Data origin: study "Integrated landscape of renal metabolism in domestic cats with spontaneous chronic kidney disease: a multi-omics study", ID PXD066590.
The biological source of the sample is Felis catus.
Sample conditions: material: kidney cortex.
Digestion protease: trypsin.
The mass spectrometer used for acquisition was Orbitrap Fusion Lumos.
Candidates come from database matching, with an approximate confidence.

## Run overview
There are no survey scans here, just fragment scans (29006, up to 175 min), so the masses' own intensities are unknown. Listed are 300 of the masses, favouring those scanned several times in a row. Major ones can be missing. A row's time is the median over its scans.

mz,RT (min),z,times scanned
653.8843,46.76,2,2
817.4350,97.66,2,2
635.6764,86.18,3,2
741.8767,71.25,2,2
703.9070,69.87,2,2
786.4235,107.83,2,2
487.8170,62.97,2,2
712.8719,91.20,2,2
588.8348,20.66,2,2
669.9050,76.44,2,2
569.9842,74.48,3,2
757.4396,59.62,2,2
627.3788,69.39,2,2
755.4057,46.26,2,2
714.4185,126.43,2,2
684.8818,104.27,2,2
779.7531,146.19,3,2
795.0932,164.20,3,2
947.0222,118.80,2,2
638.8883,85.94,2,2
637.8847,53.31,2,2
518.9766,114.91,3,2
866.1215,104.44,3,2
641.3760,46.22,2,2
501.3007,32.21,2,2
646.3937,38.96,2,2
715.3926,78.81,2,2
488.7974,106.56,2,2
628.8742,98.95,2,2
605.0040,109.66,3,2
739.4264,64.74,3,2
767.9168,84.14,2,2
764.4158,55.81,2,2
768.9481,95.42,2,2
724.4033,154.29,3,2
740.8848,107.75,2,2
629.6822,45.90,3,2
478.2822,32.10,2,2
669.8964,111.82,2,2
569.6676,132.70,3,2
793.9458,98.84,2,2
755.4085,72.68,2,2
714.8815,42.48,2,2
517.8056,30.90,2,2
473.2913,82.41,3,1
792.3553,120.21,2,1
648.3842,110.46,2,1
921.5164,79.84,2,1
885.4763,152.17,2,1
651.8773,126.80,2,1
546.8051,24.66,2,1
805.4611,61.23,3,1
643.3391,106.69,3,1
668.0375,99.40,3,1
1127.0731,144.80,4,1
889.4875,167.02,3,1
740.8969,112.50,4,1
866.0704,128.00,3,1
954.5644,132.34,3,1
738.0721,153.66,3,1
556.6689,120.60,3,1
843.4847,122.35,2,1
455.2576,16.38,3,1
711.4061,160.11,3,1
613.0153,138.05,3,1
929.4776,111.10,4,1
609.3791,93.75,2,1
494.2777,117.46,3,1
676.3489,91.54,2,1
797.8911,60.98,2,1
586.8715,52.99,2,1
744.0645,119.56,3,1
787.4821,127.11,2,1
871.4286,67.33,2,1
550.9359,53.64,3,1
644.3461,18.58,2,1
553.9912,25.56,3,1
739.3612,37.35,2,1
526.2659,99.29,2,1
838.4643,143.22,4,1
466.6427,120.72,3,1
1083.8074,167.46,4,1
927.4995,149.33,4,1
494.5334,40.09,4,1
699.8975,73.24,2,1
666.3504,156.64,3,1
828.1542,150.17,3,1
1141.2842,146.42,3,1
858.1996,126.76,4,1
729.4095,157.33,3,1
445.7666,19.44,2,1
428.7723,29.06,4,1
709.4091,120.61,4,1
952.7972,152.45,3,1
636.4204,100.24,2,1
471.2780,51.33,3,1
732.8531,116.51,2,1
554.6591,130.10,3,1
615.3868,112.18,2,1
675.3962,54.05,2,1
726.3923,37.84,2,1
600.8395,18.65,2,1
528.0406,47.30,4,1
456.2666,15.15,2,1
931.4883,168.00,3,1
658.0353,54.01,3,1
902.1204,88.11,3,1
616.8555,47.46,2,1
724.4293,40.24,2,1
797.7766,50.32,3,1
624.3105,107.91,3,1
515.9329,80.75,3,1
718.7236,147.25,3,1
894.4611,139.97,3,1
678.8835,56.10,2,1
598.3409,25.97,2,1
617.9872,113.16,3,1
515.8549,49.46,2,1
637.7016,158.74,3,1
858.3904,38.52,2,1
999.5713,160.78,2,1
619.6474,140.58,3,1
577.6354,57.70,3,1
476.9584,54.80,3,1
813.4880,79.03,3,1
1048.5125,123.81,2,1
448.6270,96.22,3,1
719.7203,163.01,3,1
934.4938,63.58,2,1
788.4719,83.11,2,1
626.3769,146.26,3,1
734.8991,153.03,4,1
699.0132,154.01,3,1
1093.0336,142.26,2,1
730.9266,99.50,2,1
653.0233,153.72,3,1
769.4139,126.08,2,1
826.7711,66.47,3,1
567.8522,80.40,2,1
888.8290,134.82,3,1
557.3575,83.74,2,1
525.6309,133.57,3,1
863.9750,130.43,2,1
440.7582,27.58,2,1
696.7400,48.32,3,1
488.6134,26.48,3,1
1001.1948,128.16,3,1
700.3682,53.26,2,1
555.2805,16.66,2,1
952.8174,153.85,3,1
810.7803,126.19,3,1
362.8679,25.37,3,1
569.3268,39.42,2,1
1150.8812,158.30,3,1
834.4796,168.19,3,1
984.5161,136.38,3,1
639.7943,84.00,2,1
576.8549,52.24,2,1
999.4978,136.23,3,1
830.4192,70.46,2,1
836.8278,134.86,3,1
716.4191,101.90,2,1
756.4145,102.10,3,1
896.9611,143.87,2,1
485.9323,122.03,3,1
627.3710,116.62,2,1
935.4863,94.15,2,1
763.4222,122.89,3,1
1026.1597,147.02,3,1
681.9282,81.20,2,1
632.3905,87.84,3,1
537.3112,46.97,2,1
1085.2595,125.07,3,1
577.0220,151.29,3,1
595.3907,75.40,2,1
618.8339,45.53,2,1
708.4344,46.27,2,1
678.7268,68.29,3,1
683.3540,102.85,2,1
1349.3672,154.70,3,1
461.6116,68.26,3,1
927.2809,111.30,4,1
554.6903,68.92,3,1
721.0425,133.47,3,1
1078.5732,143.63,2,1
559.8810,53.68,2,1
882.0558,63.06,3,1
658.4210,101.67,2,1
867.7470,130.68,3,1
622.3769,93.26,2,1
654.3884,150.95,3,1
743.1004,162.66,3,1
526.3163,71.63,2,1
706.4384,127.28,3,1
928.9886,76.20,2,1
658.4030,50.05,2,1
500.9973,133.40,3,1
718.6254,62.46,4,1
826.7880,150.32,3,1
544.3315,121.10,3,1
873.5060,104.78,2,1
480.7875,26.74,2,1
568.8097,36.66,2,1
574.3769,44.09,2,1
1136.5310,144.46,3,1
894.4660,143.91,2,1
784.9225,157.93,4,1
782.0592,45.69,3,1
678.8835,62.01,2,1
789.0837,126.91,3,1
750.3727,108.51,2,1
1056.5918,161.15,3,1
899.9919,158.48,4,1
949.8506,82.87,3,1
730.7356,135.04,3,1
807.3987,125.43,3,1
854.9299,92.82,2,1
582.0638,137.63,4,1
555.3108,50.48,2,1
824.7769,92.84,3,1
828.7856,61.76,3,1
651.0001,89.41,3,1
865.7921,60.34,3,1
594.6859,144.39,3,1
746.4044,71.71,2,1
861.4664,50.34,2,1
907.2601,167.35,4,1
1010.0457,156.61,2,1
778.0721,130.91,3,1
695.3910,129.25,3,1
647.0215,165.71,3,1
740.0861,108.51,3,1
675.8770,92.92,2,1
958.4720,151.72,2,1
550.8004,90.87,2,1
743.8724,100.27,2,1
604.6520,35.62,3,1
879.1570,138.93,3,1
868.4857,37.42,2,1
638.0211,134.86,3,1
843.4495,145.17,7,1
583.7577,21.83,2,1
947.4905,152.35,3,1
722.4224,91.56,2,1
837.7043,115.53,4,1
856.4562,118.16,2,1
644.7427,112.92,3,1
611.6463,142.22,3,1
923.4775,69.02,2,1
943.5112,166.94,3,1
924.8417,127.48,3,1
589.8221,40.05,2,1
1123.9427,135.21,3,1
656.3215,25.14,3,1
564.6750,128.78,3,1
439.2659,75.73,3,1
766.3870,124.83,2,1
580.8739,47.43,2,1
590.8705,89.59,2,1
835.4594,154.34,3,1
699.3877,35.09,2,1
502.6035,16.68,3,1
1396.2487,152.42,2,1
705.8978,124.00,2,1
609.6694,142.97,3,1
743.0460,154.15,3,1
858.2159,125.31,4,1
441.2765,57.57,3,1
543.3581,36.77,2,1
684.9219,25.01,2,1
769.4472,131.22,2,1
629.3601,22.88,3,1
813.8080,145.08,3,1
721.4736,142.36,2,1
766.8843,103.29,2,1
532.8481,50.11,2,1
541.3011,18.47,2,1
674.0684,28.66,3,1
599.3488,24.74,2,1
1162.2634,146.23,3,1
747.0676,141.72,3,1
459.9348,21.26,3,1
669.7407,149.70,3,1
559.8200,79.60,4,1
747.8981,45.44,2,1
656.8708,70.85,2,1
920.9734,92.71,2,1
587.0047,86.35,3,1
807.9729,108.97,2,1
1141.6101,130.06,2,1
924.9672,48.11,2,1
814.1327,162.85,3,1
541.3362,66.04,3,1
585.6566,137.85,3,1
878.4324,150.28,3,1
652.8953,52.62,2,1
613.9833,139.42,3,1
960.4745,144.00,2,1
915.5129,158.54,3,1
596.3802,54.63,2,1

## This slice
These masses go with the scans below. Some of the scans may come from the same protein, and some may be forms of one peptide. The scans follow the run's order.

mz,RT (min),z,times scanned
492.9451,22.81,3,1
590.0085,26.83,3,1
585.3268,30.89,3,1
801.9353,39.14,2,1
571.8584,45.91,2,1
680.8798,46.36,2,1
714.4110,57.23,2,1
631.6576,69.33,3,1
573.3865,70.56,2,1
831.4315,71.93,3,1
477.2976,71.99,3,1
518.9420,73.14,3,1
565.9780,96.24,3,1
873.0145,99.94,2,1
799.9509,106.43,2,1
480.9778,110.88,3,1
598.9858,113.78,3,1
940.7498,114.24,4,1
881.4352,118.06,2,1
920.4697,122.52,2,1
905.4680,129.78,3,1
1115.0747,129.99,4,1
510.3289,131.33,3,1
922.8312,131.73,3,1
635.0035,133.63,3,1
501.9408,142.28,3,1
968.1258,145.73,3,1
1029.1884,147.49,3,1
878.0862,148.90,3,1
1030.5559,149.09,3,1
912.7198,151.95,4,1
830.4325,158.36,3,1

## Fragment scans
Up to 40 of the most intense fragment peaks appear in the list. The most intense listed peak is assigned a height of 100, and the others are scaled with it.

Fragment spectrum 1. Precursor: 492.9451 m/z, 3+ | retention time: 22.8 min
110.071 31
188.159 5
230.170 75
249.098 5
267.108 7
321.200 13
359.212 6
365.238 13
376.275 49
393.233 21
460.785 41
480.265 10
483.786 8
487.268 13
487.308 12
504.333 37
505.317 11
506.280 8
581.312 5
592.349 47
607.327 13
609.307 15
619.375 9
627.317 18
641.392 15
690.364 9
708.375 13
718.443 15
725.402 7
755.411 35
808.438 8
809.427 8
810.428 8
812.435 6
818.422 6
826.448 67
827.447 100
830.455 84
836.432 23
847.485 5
Marked peaks: y1 +K[TMT6plex] 376.275 | y2 +Q 504.333 | y3 +H 641.392 | y3^2+ 321.200 | b1 +[TMT6plex]-E 359.212 | b2 +F 506.280 | b3 +T 607.327 | b4 +T 708.375 | b5 +Q 836.432 | y2-NH3 487.308 | b4-H2O 690.364 | b5-H2O 818.422 | a5 808.438 | precursor-NH3^3+ 487.268 | Imm-H 110.071 | intact tag 230.170
Leading candidate: [TMT6plex]-EFTTQHQK[TMT6plex]
Probability correct: 0.99
Other possibilities: none close

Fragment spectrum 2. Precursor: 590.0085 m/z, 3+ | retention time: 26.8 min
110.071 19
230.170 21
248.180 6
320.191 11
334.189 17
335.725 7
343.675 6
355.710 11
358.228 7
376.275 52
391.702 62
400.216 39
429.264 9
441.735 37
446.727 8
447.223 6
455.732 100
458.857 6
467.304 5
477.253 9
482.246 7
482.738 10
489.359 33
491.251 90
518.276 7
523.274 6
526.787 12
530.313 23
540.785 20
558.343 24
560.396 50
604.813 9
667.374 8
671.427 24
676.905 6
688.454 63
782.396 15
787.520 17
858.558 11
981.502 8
Marked peaks: y1 +K[TMT6plex] 376.275 | y2 +L 489.359 | y3 +A 560.396 | y4 +Q 688.454 | y5 +V 787.520 | y6 +A 858.558 | b1 +[TMT6plex]-Q 358.228 | b2 +A 429.264 | b3 +T 530.313 | b4 +H 667.374 | b4^2+ 334.189 | b5 +D 782.396 | b5^2+ 391.702 | b6^2+ +Q 455.732 | b7 +A 981.502 | b7^2+ 491.251 | b8^2+ +V 540.785 | b9^2+ +Q 604.813 | y4-NH3 671.427 | b6-H2O^2+ 446.727 | b6-NH3^2+ 447.223 | b7-H2O^2+ 482.246 | b7-NH3^2+ 482.738 | Imm-H 110.071 | intact tag 230.170
Leading candidate: [TMT6plex]-QATHDQAVQALK[TMT6plex]
Probability correct: 0.99
Other possibilities: none close

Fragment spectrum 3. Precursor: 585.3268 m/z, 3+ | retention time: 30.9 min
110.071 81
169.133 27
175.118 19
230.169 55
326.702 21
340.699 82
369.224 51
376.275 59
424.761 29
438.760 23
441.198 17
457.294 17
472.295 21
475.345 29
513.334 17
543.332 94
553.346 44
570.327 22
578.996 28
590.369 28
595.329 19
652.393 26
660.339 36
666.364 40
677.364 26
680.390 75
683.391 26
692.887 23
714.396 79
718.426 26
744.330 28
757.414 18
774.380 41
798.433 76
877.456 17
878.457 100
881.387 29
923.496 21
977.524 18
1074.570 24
Marked peaks: y1 +K[TMT6plex] 376.275 | y2 +V 475.345 | y3 +D 590.369 | y4 +Q 718.426 | y5 +C[Carbamidomethyl] 878.457 | y6 +V 977.524 | y7 +P 1074.570 | b2 +[TMT6plex]-EL 472.295 | b3 +A 543.332 | b4 +H 680.390 | b4^2+ 340.699 | b6^2+ +PV 438.760 | a4 652.393 | Imm-H 110.071 | intact tag 230.169
Leading candidate: [TMT6plex]-ELAHPVC[Carbamidomethyl]QDVK[TMT6plex]
Probability correct: 0.99
Other possibilities: none close

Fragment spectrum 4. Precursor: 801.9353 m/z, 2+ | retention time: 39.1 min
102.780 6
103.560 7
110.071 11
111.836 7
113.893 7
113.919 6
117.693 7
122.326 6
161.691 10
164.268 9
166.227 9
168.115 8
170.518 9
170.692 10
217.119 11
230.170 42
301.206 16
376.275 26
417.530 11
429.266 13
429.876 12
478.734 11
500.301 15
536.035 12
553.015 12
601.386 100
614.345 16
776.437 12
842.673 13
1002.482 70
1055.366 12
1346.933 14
Marked peaks: y1 +K[TMT6plex] 376.275 | y3 +PQ 601.386 | b6 1002.482 | intact tag 230.170
Leading candidate: [TMT6plex]-RGEEWDPQK[TMT6plex]
Probability correct: 0.75
Other possibilities: none close

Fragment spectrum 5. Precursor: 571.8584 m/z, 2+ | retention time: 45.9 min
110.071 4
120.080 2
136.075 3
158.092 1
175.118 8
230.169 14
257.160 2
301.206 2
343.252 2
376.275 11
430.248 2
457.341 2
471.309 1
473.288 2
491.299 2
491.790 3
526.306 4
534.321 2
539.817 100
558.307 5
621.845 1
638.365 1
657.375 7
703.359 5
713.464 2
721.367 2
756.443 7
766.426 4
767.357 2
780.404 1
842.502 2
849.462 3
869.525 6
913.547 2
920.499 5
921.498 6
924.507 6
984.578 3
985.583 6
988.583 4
Marked peaks: y1 +R 175.118 | y6 713.464 | y7 +E 842.502 | b1 +[TMT6plex]-A 301.206 | b2 +E 430.248 | b3 +Q 558.307 | b4 +V 657.375 | b5 +V 756.443 | b6 +L 869.525 | y1-NH3 158.092 | y2-NH3 257.160 | intact tag 230.169
Leading candidate: [TMT6plex]-AEQVVLVR
Probability correct: 0.99
Other possibilities: none close

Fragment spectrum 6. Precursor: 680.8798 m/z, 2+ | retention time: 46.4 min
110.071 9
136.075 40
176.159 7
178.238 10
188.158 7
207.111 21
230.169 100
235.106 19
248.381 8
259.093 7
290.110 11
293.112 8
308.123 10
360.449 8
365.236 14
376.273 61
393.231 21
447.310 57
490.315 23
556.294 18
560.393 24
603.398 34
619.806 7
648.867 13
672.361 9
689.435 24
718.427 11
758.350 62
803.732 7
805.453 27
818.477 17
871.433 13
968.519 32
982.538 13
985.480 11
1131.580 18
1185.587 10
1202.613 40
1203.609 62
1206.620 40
Marked peaks: y1 +K[TMT6plex] 376.273 | y2 +N 490.315 | y3 +I 603.398 | y4 +D 718.427 | y5 +S 805.453 | y6 +Y 968.519 | b1 +[TMT6plex]-Y 393.231 | b2 +Y 556.294 | b4 +SD 758.350 | b5 +I 871.433 | b6 +N 985.480 | a1 365.236 | precursor-NH3^2+ 672.361 | Imm-Y 136.075 | intact tag 230.169
Leading candidate: [TMT6plex]-YYSDINK[TMT6plex]
Probability correct: 0.99
Other possibilities: none close

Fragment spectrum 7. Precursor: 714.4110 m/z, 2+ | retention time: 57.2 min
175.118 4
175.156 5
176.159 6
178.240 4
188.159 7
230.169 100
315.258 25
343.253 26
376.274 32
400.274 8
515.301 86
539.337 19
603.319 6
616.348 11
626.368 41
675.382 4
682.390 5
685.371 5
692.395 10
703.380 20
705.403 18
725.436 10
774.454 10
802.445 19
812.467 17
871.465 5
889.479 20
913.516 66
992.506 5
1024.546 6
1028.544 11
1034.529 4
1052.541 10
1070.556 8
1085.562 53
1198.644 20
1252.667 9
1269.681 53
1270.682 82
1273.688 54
Marked peaks: y1 +K[TMT6plex] 376.274 | y2 +Y 539.337 | y3 +S 626.368 | y4 +V 725.436 | y5 +S 812.467 | y6 +T 913.516 | y7 +D 1028.544 | y8 +G 1085.562 | b1 +[TMT6plex]-I 343.253 | b2 +G 400.274 | b3 +D 515.301 | b4 +T 616.348 | b5 +S 703.380 | b6 +V 802.445 | b7 +S 889.479 | b8 +Y 1052.541 | b5-H2O 685.371 | b7-H2O 871.465 | b8-H2O 1034.529 | a1 315.258 | a5 675.382 | a6 774.454 | a8 1024.546 | precursor-H2O^2+ 705.403 | intact tag 230.169
Leading candidate: [TMT6plex]-IGDTSVSYK[TMT6plex]
Probability correct: 0.99
Other possibilities: none close

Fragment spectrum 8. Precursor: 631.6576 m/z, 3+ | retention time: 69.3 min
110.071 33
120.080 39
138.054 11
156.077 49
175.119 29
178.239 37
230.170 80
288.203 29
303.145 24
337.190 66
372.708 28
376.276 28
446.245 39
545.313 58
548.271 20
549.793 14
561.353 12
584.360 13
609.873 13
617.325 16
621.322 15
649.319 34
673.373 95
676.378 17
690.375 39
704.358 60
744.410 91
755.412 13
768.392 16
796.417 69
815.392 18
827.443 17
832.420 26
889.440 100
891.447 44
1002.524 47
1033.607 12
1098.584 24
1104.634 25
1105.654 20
Marked peaks: y1 +R 175.119 | y2 +L 288.203 | y5 +AEE 617.325 | y6 +S 704.358 | y7 +Q 832.420 | y8 +G 889.440 | y9 +L 1002.524 | b2 +[TMT6plex]-SE 446.245 | b3 +V 545.313 | b4 +Q 673.373 | b5 +A 744.410 | b6 +M[Oxidation] 891.447 | y7-NH3 815.392 | b6-CH4SO 827.443 | intact tag 230.170
Leading candidate: [TMT6plex]-SEVQAM[Oxidation]LGQSAEELR
Probability correct: 0.99
Other possibilities: none close

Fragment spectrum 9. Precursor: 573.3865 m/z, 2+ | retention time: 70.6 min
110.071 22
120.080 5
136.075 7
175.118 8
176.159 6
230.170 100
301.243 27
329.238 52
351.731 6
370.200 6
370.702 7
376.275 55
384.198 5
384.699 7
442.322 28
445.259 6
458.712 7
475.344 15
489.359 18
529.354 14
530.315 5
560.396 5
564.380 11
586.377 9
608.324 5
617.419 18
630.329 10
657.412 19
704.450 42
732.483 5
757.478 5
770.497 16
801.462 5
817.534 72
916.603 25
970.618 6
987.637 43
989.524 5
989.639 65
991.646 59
Marked peaks: y1 +K[TMT6plex] 376.275 | y2 +L 489.359 | y3 +A 560.396 | y4 +G 617.419 | y5 +S 704.450 | y6 +L 817.534 | b1 +[TMT6plex]-V 329.238 | b2 +L 442.322 | b3 +S 529.354 | b4 +G 586.377 | b5 +A 657.412 | b6 +L 770.497 | a1 301.243 | precursor-H2O^2+ 564.380 | intact tag 230.170
Leading candidate: [TMT6plex]-VLSGALK[TMT6plex]
Probability correct: 0.99
Other possibilities: none close

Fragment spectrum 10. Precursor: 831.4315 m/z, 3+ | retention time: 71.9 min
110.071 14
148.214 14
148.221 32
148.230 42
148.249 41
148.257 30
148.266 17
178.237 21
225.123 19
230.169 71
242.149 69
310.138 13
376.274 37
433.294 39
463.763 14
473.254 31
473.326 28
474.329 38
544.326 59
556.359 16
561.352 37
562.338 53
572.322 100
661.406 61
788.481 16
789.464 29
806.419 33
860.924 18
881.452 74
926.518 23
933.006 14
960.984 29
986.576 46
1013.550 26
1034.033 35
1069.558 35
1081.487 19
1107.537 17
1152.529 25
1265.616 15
Marked peaks: y1 +K[TMT6plex] 376.274 | y3 +GE 562.338 | y4 +V 661.406 | y5 +Q 789.464 | y6 +H 926.518 | y6^2+ 463.763 | y7 +S 1013.550 | y12^2+ 806.419 | y15^2+ +PPD 960.984 | b2 +[TMT6plex]-EN 473.254 | b3 +V 572.322 | b6 +PPD 881.452 | b8 +PE 1107.537 | a3 544.326 | int(PPD) 310.138 | Imm-H 110.071 | intact tag 230.169
Leading candidate: [TMT6plex]-ENVPPDPEVC[Carbamidomethyl]ISHQVGEK[TMT6plex]
Probability correct: 0.95
Other possibilities: none close

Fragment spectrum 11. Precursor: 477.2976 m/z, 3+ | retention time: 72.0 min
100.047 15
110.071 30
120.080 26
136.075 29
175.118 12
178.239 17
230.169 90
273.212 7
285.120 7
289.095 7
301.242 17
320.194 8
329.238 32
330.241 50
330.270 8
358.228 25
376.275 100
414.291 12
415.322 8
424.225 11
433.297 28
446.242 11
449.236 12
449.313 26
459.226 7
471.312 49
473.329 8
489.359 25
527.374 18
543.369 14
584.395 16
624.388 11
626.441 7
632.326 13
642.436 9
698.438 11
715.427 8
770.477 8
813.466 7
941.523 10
Marked peaks: y1 +K[TMT6plex] 376.275 | y2 +L 489.359 | b1 +[TMT6plex]-Q 358.228 | b2 +I 471.312 | b3 +L 584.395 | b4 +N 698.438 | b5 +D 813.466 | b6 +Q 941.523 | intact tag 230.169
Leading candidate: [TMT6plex]-QILNDQLK[TMT6plex]
Probability correct: 0.99
Other possibilities: none close

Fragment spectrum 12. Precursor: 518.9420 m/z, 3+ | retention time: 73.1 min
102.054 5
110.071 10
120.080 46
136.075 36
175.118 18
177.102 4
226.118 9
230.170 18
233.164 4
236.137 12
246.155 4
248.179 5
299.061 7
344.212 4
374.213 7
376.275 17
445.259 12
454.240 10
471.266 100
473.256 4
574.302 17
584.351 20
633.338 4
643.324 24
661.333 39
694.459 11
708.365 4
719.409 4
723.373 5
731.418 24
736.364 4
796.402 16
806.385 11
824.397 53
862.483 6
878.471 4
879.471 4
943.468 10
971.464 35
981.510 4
Marked peaks: y1 +R 175.118 | y2 +A 246.155 | y3 +Q 374.213 | y4 +P 471.266 | y4^2+ 236.137 | y5 +I 584.351 | y6 +F 731.418 | y8 +SY 981.510 | b1 +[TMT6plex]-N 344.212 | b2 +T 445.259 | b3 +E 574.302 | b4 +S 661.333 | b5 +Y 824.397 | b6 +F 971.464 | y4-NH3 454.240 | b4-H2O 643.324 | b5-H2O 806.385 | a4 633.338 | a5 796.402 | a6 943.468 | int(PQ) 226.118 | Imm-E 102.054 | Imm-F 120.080 | Imm-Y 136.075 | intact tag 230.170
Leading candidate: [TMT6plex]-NTESYFIPQAR
Probability correct: 0.99
Other possibilities: none close

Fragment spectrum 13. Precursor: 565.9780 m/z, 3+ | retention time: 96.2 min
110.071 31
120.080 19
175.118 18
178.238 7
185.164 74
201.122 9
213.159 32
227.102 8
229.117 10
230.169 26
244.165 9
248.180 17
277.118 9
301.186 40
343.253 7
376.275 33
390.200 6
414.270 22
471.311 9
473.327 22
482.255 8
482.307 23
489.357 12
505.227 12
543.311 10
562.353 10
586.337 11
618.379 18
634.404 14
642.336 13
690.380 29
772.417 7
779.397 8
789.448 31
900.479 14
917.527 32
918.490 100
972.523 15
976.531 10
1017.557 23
Marked peaks: y1 +R 175.118 | y4 +PPL 482.307 | y5 +C[Carbamidomethyl] 642.336 | y6 +H 779.397 | y6^2+ 390.200 | b1 +[TMT6plex]-L 343.253 | b2 +Q 471.311 | b3 +F 618.379 | b6 +IAD 917.527 | Imm-H 110.071 | Imm-F 120.080 | intact tag 230.169
Leading candidate: [TMT6plex]-LQFIADHC[Carbamidomethyl]PPLR
Probability correct: 0.99
Other possibilities: none close

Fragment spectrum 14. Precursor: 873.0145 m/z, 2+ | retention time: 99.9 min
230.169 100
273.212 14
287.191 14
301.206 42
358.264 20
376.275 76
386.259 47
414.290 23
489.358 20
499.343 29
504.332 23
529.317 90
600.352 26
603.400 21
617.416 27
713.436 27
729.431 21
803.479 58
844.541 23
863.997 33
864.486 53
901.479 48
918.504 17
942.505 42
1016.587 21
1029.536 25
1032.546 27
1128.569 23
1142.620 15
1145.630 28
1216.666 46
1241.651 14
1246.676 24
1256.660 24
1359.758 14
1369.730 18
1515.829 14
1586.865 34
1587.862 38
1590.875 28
Marked peaks: y1 +K[TMT6plex] 376.275 | y2 +I 489.358 | y3 +N 603.400 | y5 +QL 844.541 | y7 +GD 1016.587 | y8 +E 1145.630 | y9 +T 1246.676 | y10 +I 1359.758 | b1 +[TMT6plex]-G 287.191 | b2 +V 386.259 | b3 +I 499.343 | b5 +TE 729.431 | b7 +GD 901.479 | b8 +Q 1029.536 | b9 +L 1142.620 | b10 +N 1256.660 | a2 358.264 | precursor-H2O^2+ 863.997 | intact tag 230.169
Leading candidate: [TMT6plex]-GVITEGDQLNIK[TMT6plex]
Probability correct: 0.99
Other possibilities: none close

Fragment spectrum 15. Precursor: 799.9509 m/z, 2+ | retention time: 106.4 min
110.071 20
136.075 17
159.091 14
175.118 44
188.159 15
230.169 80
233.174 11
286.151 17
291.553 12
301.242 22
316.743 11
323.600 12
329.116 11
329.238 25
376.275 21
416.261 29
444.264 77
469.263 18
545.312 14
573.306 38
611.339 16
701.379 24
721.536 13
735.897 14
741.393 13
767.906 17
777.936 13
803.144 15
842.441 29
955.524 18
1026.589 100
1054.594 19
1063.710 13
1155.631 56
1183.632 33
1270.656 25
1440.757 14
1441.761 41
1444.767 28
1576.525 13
Marked peaks: y1 +R 175.118 | y3 +LQ 416.261 | y9 1026.589 | y10 +E 1155.631 | y11 +D 1270.656 | b1 +[TMT6plex]-V 329.238 | b2 +D 444.264 | b3 +E 573.306 | b5 +PA 741.393 | b6 +T 842.441 | b7 +L 955.524 | b8 +V 1054.594 | b9 +E 1183.632 | y2-NH3 286.151 | a1 301.242 | int(PATLVE) 611.339 | intact tag 230.169
Leading candidate: [TMT6plex]-VDEPATLVELQR
Probability correct: 0.99
Other possibilities: none close

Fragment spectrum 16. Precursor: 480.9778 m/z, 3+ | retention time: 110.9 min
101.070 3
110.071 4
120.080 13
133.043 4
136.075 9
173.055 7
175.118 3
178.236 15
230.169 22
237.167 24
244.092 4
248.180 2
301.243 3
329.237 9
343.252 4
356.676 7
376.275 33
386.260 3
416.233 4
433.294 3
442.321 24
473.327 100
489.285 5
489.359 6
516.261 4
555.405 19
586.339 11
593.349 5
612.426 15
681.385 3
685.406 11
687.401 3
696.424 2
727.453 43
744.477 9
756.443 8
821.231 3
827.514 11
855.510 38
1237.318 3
Marked peaks: y1 +K[TMT6plex] 376.275 | y2 +P 473.327 | y2^2+ 237.167 | b1 +[TMT6plex]-V 329.237 | b2 +L 442.321 | b3 +L 555.405 | b4 +G 612.426 | b5 +D 727.453 | b6 +Q 855.510 | a1 301.243 | a6 827.514 | int(GD) 173.055 | int(DQ) 244.092 | Imm-Q 101.070 | intact tag 230.169
Leading candidate: [TMT6plex]-VLLGDQIPK[TMT6plex]
Probability correct: 0.99
Other possibilities: none close

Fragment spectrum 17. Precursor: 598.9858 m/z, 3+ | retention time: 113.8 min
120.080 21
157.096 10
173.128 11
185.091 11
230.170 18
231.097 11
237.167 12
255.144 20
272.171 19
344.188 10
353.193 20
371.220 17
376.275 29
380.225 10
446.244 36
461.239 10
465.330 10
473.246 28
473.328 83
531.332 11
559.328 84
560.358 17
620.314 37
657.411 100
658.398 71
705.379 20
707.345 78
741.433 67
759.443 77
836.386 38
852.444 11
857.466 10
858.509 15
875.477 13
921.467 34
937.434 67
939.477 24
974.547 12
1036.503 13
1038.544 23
Marked peaks: y2 +PR 272.171 | y4 +SN 473.246 | y5 +F 620.314 | y6 +S 707.345 | y7 +E 836.386 | y8 +T 937.434 | y9 +V 1036.503 | b2 +[TMT6plex]-SE 446.244 | b3 +L 559.328 | b4 +V 658.398 | b5 +T 759.443 | b6 +V 858.509 | y2-NH3 255.144 | b5-H2O 741.433 | a3 531.332 | int(TE) 231.097 | Imm-F 120.080 | intact tag 230.170
Leading candidate: [TMT6plex]-SELVTVTESFSNPR
Probability correct: 0.99
Other possibilities: none close

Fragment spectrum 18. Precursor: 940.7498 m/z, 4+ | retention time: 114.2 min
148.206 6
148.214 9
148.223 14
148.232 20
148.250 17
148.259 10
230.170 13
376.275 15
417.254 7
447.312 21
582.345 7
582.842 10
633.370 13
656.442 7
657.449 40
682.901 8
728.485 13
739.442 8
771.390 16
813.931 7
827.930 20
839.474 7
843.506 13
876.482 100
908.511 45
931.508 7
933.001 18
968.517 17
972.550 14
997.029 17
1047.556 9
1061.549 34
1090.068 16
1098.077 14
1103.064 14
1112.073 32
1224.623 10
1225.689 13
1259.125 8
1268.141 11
Marked peaks: y1 +K[TMT6plex] 376.275 | y2 +A 447.312 | y4 +PI 657.449 | y5 +A 728.485 | y6 +D 843.506 | y7 +E 972.550 | y10 +PGV 1225.689 | b12^2+ 771.390 | b13^2+ +L 827.930 | b15^2+ +PI 933.001 | b16^2+ +A 968.517 | b17^2+ +G 997.029 | b18^2+ +E 1061.549 | b19^2+ +T 1112.073 | b21^2+ +PQ 1224.623 | b22^2+ +S 1268.141 | b19-H2O^2+ 1103.064 | b22-H2O^2+ 1259.125 | intact tag 230.170
Leading candidate: [TMT6plex]-NESEGTLERPAQLPIAGETPQSPGVEDAPIAK[TMT6plex]
Probability correct: 0.90
Other possibilities: none close

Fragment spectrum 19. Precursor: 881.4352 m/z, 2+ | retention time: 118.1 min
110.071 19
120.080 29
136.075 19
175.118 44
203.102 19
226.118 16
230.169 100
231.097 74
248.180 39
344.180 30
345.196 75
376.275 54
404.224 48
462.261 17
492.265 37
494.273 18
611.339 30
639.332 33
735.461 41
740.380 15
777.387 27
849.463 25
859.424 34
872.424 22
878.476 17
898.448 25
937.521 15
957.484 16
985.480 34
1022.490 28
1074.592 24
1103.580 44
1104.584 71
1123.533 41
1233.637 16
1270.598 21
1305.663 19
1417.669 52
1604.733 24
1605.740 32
Marked peaks: y1 +R 175.118 | y4 +TAF 494.273 | y7 +PGE 777.387 | y10 +TGS 1022.490 | y11 +T 1123.533 | y12 +F 1270.598 | y13 +F 1417.669 | b1 +[TMT6plex]-D 345.196 | b2 +F 492.265 | b3 +F 639.332 | b4 +T 740.380 | b6 +TG 898.448 | b7 +S 985.480 | a3 611.339 | a7 957.484 | precursor-H2O^2+ 872.424 | Imm-F 120.080 | intact tag 230.169
Leading candidate: [TMT6plex]-DFFTTGSPGETAFR
Probability correct: 0.99
Other possibilities: none close

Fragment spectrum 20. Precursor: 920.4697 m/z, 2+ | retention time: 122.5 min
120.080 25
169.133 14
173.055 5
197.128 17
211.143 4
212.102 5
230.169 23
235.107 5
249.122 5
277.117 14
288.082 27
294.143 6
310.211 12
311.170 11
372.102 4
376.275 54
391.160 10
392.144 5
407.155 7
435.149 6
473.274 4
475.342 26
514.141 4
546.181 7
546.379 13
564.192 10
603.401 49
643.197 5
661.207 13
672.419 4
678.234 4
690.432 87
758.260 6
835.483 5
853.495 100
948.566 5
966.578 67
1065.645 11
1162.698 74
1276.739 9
Marked peaks: y1 +K[TMT6plex] 376.275 | y2 +V 475.342 | y3 +A 546.379 | y4 +G 603.401 | y5 +S 690.432 | y6 +Y 853.495 | y7 +L 966.578 | y8 +V 1065.645 | y9 +P 1162.698 | y10 +N 1276.739 | b2 +DG 173.055 | b3 +D 288.082 | b4 +F 435.149 | b5 +E 564.192 | b6 +N 678.234 | y5-H2O 672.419 | y6-H2O 835.483 | y7-H2O 948.566 | b5-H2O 546.181 | b6-NH3 661.207 | b7-NH3 758.260 | a4 407.155 | int(PV-CO) 169.133 | int(PV) 197.128 | int(NP) 212.102 | int(FE-CO) 249.122 | int(FE) 277.117 | int(PVL) 310.211 | int(NPV) 311.170 | int(FEN) 391.160 | int(DFE) 392.144 | int(PVLY) 473.274 | Imm-F 120.080 | intact tag 230.169
Leading candidate: DGDFENPVLYSGAVK[TMT6plex]
Probability correct: 0.99
Other possibilities: none close

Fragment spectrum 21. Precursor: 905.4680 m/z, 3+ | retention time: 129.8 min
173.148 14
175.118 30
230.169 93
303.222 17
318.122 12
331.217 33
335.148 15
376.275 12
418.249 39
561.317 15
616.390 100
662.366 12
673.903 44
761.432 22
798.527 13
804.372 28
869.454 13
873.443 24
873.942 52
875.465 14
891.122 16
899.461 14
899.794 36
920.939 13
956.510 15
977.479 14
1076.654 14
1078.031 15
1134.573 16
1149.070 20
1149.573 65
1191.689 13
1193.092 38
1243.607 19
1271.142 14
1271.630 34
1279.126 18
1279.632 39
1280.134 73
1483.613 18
Marked peaks: y1 +R 175.118 | y2 +C[Carbamidomethyl] 335.148 | y4 +LL 561.317 | y5 +T 662.366 | y6 +V 761.432 | y8^2+ +K[TMT6plex]L 616.390 | y9^2+ +D 673.903 | y17^2+ 1149.070 | b1 +[TMT6plex]-T 331.217 | b2 +S 418.249 | b5 +PC[Carbamidomethyl]E 804.372 | b11 1483.613 | b12^2+ +K[TMT6plex] 920.939 | b13^2+ +L 977.479 | y2-NH3 318.122 | a1 303.222 | precursor-H2O^3+ 899.461 | precursor-NH3^3+ 899.794 | intact tag 230.169
Leading candidate: [TMT6plex]-TSPC[Carbamidomethyl]ETNFSDDK[TMT6plex]LVTLLC[Carbamidomethyl]R
Probability correct: 0.99
Other possibilities: none close

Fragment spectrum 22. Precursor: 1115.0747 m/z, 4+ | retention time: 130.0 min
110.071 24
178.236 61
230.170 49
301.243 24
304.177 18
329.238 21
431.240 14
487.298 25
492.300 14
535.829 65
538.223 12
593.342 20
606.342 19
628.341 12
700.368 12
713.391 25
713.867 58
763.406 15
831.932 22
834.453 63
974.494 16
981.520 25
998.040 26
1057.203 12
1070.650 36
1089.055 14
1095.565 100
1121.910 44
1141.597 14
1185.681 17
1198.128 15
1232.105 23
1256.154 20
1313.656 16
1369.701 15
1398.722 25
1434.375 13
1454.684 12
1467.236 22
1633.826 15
Marked peaks: y5 487.298 | y7 +PE 713.391 | y8 +K[TMT6plex] 1070.650 | y8^2+ 535.829 | y9 +D 1185.681 | y9^2+ 593.342 | y16^2+ 998.040 | y19^2+ +TGE 1141.597 | y20^2+ +I 1198.128 | y23^2+ +IDD 1369.701 | b1 +[TMT6plex]-V 329.238 | b2 +Y 492.300 | b3 +N 606.342 | b5 +LD 834.453 | b6 +F 981.520 | b7 +N 1095.565 | b10^2+ +PPH 713.867 | b11^2+ +V 763.406 | b12^2+ +H 831.932 | b15^2+ +GID 974.494 | b20^2+ 1232.105 | a1 301.243 | int(PPHV) 431.240 | Imm-H 110.071 | intact tag 230.170
Leading candidate: [TMT6plex]-VYNLDFNPPHVHGIDDITGEPLVQQEDDK[TMT6plex]PEAVAAR
Probability correct: 0.99
Other possibilities: none close

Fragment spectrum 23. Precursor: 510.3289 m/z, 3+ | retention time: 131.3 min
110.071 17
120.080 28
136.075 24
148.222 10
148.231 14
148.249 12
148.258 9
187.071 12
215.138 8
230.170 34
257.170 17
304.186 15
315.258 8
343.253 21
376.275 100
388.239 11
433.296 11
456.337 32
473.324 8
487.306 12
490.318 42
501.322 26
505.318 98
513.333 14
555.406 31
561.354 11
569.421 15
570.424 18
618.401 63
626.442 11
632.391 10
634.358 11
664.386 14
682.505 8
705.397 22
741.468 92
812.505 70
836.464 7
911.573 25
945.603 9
Marked peaks: y1 +K[TMT6plex] 376.275 | y2 +E 505.318 | y3 +I 618.401 | b1 +[TMT6plex]-L 343.253 | b2 +L 456.337 | b3 +V 555.406 | b4 +A 626.442 | b5 +D 741.468 | b6 +A 812.505 | b7 +V 911.573 | y2-H2O 487.306 | a1 315.258 | int(AD) 187.071 | intact tag 230.170
Leading candidate: [TMT6plex]-LLVADAVIEK[TMT6plex]
Probability correct: 0.99
Other possibilities: none close

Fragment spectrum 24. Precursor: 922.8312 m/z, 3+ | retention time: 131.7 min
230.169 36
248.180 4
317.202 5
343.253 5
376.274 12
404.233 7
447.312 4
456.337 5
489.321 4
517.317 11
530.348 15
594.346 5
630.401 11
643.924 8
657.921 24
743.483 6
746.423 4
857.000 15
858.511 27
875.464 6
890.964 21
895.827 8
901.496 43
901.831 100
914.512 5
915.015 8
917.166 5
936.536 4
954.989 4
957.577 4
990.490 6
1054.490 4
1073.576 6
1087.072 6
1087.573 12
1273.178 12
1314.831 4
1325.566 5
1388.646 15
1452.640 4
Marked peaks: y1 +K[TMT6plex] 376.274 | y2 +A 447.312 | y3 +M[Oxidation] 594.346 | y7 1054.490 | y10 +PWD 1452.640 | y12^2+ +VK[TMT6plex] 954.989 | b1 +[TMT6plex]-S 317.202 | b2 +S 404.233 | b3 +I 517.317 | b4 +L 630.401 | b5 +L 743.483 | b6 +D 858.511 | b7 +V 957.577 | b8 +K[TMT6plex] 1314.831 | b8^2+ 657.921 | b11^2+ +PWD 857.000 | b12^2+ +D 914.512 | b15^2+ +ETD 1087.072 | y3-CH4SO 530.348 | y5-CH4SO 746.423 | y6-CH4SO 875.464 | y7-CH4SO 990.490 | y10-CH4SO 1388.646 | a3 489.321 | precursor-CH4SO^3+ 901.496 | intact tag 230.169 | precursor-CH4SO^3+ isotope 901.831 | b12^2+ isotope 915.015 | b15^2+ isotope 1087.573
Leading candidate: [TMT6plex]-SSILLDVK[TMT6plex]PWDDETDM[Oxidation]AK[TMT6plex]
Probability correct: 0.99
Other possibilities: none close

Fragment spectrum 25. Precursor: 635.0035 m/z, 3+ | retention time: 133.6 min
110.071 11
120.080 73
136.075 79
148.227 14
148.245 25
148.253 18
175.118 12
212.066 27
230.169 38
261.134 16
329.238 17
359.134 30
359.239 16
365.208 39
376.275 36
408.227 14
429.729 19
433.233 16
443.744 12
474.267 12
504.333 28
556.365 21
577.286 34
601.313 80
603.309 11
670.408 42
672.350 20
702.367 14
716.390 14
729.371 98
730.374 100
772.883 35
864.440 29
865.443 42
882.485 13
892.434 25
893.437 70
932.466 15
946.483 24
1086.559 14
Marked peaks: y1 +R 175.118 | y3 +AL 359.239 | y4 +D 474.267 | y5 +E 603.309 | y6 +L 716.390 | y8 +SE 932.466 | b4^2+ 365.208 | b5^2+ +E 429.729 | b11^2+ 772.883 | intact tag 230.169
Leading candidate: [TMT6plex]-LRDDELSELEDALR
Probability correct: 0.90
Other possibilities: none close

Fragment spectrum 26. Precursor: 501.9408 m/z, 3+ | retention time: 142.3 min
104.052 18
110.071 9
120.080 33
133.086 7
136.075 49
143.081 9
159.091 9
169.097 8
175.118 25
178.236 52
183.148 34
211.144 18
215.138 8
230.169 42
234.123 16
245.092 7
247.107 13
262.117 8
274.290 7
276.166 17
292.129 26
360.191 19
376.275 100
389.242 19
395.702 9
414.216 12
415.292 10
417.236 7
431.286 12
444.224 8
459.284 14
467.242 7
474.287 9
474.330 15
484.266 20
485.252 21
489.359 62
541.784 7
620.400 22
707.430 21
Marked peaks: none
Leading candidate: unknown

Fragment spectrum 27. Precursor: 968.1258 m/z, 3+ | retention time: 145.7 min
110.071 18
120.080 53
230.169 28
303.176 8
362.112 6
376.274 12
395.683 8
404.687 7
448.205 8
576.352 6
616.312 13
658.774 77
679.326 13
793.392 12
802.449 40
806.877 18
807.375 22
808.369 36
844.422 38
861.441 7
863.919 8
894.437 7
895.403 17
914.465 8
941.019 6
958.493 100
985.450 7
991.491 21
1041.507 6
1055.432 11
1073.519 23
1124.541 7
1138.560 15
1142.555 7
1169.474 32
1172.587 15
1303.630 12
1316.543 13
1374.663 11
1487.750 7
Marked peaks: y2 +QR 303.176 | y7 861.441 | y8 +P 958.493 | y9 +D 1073.519 | y10 +V 1172.587 | y11 +M 1303.630 | y12 +A 1374.663 | y13 +L 1487.750 | b4 679.326 | b5 +E 808.369 | b6 +S 895.403 | b7 +C[Carbamidomethyl] 1055.432 | b8 +N 1169.474 | b9 +F 1316.543 | int(SC[Carbamidomethyl]N) 362.112 | Imm-F 120.080 | intact tag 230.169
Leading candidate: [TMT6plex]-SC[Carbamidomethyl]TTESC[Carbamidomethyl]NFVLAMVDPTQTVEQR
Probability correct: 0.99
Other possibilities: none close
Probable co-eluting peptide: [TMT6plex]-EFSAETFTFHADLC[Carbamidomethyl]TLPEAEK[TMT6plex], 3+, precursor 967.82. Ions: y1 376.274 | y3 576.352 | b5 793.392 | y5 802.449 | b6 894.437 | b7 1041.507 | b8 1142.555

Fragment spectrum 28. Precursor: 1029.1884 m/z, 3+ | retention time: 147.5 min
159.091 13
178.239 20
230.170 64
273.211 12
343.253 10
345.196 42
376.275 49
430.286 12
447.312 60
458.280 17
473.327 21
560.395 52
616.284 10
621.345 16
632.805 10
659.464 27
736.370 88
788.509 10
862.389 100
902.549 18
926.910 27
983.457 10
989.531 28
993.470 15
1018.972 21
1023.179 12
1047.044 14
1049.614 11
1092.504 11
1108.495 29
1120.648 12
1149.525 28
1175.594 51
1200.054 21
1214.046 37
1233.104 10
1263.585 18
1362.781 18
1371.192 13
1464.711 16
Marked peaks: y1 +K[TMT6plex] 376.275 | y2 +A 447.312 | y3 +L 560.395 | y4 +V 659.464 | y5 +E 788.509 | y6 +N 902.549 | y7 +F 1049.614 | y8 +A 1120.648 | y10 +EL 1362.781 | y15^2+ 989.531 | y16^2+ +D 1047.044 | y19^2+ +AGE 1175.594 | y20^2+ +D 1233.104 | y22^2+ +LY 1371.192 | b1 +[TMT6plex]-D 345.196 | b2 +L 458.280 | b3 +Y 621.345 | b4 +D 736.370 | b7 +AGE 993.470 | b8 +D 1108.495 | b9^2+ +R 632.805 | b13^2+ 862.389 | b14^2+ +E 926.910 | b15^2+ +L 983.457 | b16^2+ +A 1018.972 | b17^2+ +F 1092.504 | b18^2+ +N 1149.525 | b19^2+ +E 1214.046 | b20^2+ +V 1263.585 | a2 430.286 | precursor-H2O^3+ 1023.179 | Imm-W 159.091 | intact tag 230.170
Leading candidate: [TMT6plex]-DLYDAGEDRWGTDELAFNEVLAK[TMT6plex]
Probability correct: 0.99
Other possibilities: none close

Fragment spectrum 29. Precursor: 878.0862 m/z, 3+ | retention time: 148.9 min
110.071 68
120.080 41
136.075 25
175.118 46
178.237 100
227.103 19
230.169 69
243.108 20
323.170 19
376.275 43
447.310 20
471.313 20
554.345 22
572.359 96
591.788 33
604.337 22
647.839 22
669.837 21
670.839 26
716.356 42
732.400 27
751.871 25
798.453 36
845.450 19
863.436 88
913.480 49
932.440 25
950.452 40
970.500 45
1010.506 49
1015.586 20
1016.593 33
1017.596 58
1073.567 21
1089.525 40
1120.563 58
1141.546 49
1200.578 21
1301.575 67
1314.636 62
Marked peaks: y1 +R 175.118 | y5 604.337 | y6 +Q 732.400 | y7 +M 863.436 | y8 +F 1010.506 | y9 +M 1141.546 | y10 +C[Carbamidomethyl] 1301.575 | b3 +[TMT6plex]-ALG 471.313 | b4 +T 572.359 | b6 +PE 798.453 | b7 +D 913.480 | b8 +G 970.500 | b4-H2O 554.345 | b10-H2O 1200.578 | int(PE) 227.103 | int(QN) 243.108 | Imm-F 120.080 | intact tag 230.169
Leading candidate: [TMT6plex]-ALGTPEDGM[Oxidation]TLC[Carbamidomethyl]MFMQNTLTR
Probability correct: 0.99
Other possibilities: none close

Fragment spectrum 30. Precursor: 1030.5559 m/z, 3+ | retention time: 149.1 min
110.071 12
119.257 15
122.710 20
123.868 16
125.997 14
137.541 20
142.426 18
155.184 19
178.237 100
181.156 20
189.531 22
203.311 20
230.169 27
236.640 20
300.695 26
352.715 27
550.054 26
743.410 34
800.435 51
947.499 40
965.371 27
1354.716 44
Marked peaks: y12 1354.716 | b5 800.435 | b6 +F 947.499 | Imm-H 110.071 | intact tag 230.169
Leading candidate: [TMT6plex]-ELQEAFPEAPAPLLPHITATSMLEVR
Probability correct: 0.60
Other possibilities: none close

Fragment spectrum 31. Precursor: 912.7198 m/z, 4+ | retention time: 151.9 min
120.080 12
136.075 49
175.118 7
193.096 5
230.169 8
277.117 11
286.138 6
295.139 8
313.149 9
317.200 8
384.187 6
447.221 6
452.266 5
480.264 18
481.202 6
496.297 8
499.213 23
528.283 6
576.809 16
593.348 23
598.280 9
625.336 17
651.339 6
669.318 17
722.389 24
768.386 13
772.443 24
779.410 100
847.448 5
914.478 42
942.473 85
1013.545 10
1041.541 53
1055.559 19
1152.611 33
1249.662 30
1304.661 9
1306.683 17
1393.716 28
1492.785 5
Marked peaks: y1 +R 175.118 | y4 +HAL 496.297 | y6 +LY 772.443 | y9 +PAD 1055.559 | y9^2+ 528.283 | y10 +P 1152.611 | y10^2+ 576.809 | y11 +P 1249.662 | y11^2+ 625.336 | y12 +G 1306.683 | y13 +S 1393.716 | y14 +V 1492.785 | b1 +[TMT6plex]-S 317.200 | b2 +Y 480.264 | b3 +I 593.348 | b4 +E 722.389 | b5 +G 779.410 | b6 +Y 942.473 | b7 +V 1041.541 | a2 452.266 | a6 914.478 | a7 1013.545 | int(FE) 277.117 | int(ADV) 286.138 | int(PSQ-H2O) 295.139 | int(PSQ) 313.149 | int(PSQA) 384.187 | int(YVPS) 447.221 | int(PSQAD) 499.213 | int(PSQADV) 598.280 | Imm-F 120.080 | Imm-Y 136.075 | intact tag 230.169
Leading candidate: [TMT6plex]-SYIEGYVPSQADVAVFEAVSGPPPADLYHALR
Probability correct: 0.99
Other possibilities: none close

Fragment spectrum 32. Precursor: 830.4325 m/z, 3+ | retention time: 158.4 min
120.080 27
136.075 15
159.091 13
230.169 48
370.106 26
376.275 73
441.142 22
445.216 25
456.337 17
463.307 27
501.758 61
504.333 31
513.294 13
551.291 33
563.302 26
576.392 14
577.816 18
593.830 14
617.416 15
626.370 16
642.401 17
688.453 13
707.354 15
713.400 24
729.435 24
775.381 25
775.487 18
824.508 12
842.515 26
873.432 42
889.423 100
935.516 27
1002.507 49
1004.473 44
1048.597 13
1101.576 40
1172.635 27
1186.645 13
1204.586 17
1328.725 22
Marked peaks: y1 +K[TMT6plex] 376.275 | y2 +S 463.307 | y3 +Y 626.370 | y4 +S 713.400 | y5 +C[Carbamidomethyl] 873.432 | y6 +M 1004.473 | y8 +SI 1204.586 | b3 +[TMT6plex]-ADF 563.302 | b5 +PD 775.381 | b6 +N 889.423 | b7 +I 1002.507 | b8 +V 1101.576 | Imm-F 120.080 | Imm-Y 136.075 | intact tag 230.169
Leading candidate: [TMT6plex]-ADFPDNIVIASIMC[Carbamidomethyl]SYSK[TMT6plex]
Probability correct: 0.99
Other possibilities: none close
Probable co-eluting peptide: [TMT6plex]-ILADSINSEVGILC[Carbamidomethyl]SALQK[TMT6plex], 3+, precursor 830.47. Ions: b2 456.337 | y2 504.333 | y3 617.416 | b4 642.401 | y4 688.453 | b5 729.435 | y5 775.487 | b6 842.515 | y6 935.516 | y7 1048.597 | b9 1172.635 | b11 1328.725

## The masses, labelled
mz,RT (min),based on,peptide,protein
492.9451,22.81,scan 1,[TMT6plex]-EFTTQHQK[TMT6plex],LIMA1
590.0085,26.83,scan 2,[TMT6plex]-QATHDQAVQALK[TMT6plex],SNTB2
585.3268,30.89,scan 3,[TMT6plex]-ELAHPVC[Carbamidomethyl]QDVK[TMT6plex],WARS2
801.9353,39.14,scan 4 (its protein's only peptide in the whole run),[TMT6plex]-RGEEWDPQK[TMT6plex] (uncertain),"SPAG7, if the peptide is right (rests on one peptide)"
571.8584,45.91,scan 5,[TMT6plex]-AEQVVLVR,NECTIN2
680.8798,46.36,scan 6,[TMT6plex]-YYSDINK[TMT6plex],ETFRF1
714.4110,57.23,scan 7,[TMT6plex]-IGDTSVSYK[TMT6plex],LMNB1
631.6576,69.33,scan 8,[TMT6plex]-SEVQAM[Oxidation]LGQSAEELR,NOP53
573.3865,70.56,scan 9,[TMT6plex]-VLSGALK[TMT6plex],ECHDC1
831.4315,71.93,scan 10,[TMT6plex]-ENVPPDPEVC[Carbamidomethyl]ISHQVGEK[TMT6plex],LIMA1
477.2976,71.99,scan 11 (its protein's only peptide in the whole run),[TMT6plex]-QILNDQLK[TMT6plex],ITSN1 (rests on one peptide)
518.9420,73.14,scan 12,[TMT6plex]-NTESYFIPQAR,PECAM1
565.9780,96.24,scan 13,[TMT6plex]-LQFIADHC[Carbamidomethyl]PPLR,GPS1
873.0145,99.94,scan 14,[TMT6plex]-GVITEGDQLNIK[TMT6plex],PECAM1
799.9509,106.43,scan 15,[TMT6plex]-VDEPATLVELQR,ATPAF2
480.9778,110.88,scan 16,[TMT6plex]-VLLGDQIPK[TMT6plex],PSMB6
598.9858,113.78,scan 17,[TMT6plex]-SELVTVTESFSNPR,PECAM1
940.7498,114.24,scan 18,[TMT6plex]-NESEGTLERPAQLPIAGETPQSPGVEDAPIAK[TMT6plex],LIMA1
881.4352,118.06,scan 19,[TMT6plex]-DFFTTGSPGETAFR,a variant or close relative of OPA1
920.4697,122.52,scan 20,DGDFENPVLYSGAVK[TMT6plex],ERP29
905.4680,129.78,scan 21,[TMT6plex]-TSPC[Carbamidomethyl]ETNFSDDK[TMT6plex]LVTLLC[Carbamidomethyl]R,PODXL
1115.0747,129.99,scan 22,[TMT6plex]-VYNLDFNPPHVHGIDDITGEPLVQQEDDK[TMT6plex]PEAVAAR,AK4
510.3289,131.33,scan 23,[TMT6plex]-LLVADAVIEK[TMT6plex],WARS2
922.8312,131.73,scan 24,[TMT6plex]-SSILLDVK[TMT6plex]PWDDETDM[Oxidation]AK[TMT6plex],EEF1B2
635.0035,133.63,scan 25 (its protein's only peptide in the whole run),[TMT6plex]-LRDDELSELEDALR,TRADD (rests on one peptide)
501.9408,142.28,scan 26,unassigned,-
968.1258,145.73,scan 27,[TMT6plex]-SC[Carbamidomethyl]TTESC[Carbamidomethyl]NFVLAMVDPTQTVEQR,Carnitine palmitoyltransferase 1A (A0ABI8ASE5)
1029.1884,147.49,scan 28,[TMT6plex]-DLYDAGEDRWGTDELAFNEVLAK[TMT6plex],ANXA13
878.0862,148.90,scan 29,[TMT6plex]-ALGTPEDGM[Oxidation]TLC[Carbamidomethyl]MFMQNTLTR,ECHDC1
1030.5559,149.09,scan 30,[TMT6plex]-ELQEAFPEAPAPLLPHITATSMLEVR (uncertain),"BCL2L13, if the peptide is right"
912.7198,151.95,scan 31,[TMT6plex]-SYIEGYVPSQADVAVFEAVSGPPPADLYHALR,EEF1B2
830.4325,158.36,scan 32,[TMT6plex]-ADFPDNIVIASIMC[Carbamidomethyl]SYSK[TMT6plex],DPYD

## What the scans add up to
- Scans 1, 10 and 18: 3 peptides of LIM zinc-binding domain-containing protein (LIMA1, A0ABI8ABU0). These scans cover residues 327-344, 489-520 and 738-745 of its 780 residues.
- Scans 3 and 23: 2 peptides of tryptophan--tRNA ligase (WARS2, A0ABI7Z8J9). These scans cover residues 304-313 and 344-354 of its 418 residues.
- Scans 9 and 29: 2 peptides of Ethylmalonyl-CoA decarboxylase (ECHDC1, A0ABI7XGP5). These scans cover residues 122-142 and 211-217 of its 307 residues.
- Scans 12, 14 and 17: 3 peptides of Platelet endothelial cell adhesion molecule (PECAM1, A0ABI7ZV61). These scans cover residues 90-100, 224-237 and 244-255 of its 764 residues.
- Scans 24 and 31: 2 peptides of Elongation factor 1-beta (EEF1B2, A0ABI7ZC41). These scans cover residues 23-54 and 140-157 of its 225 residues.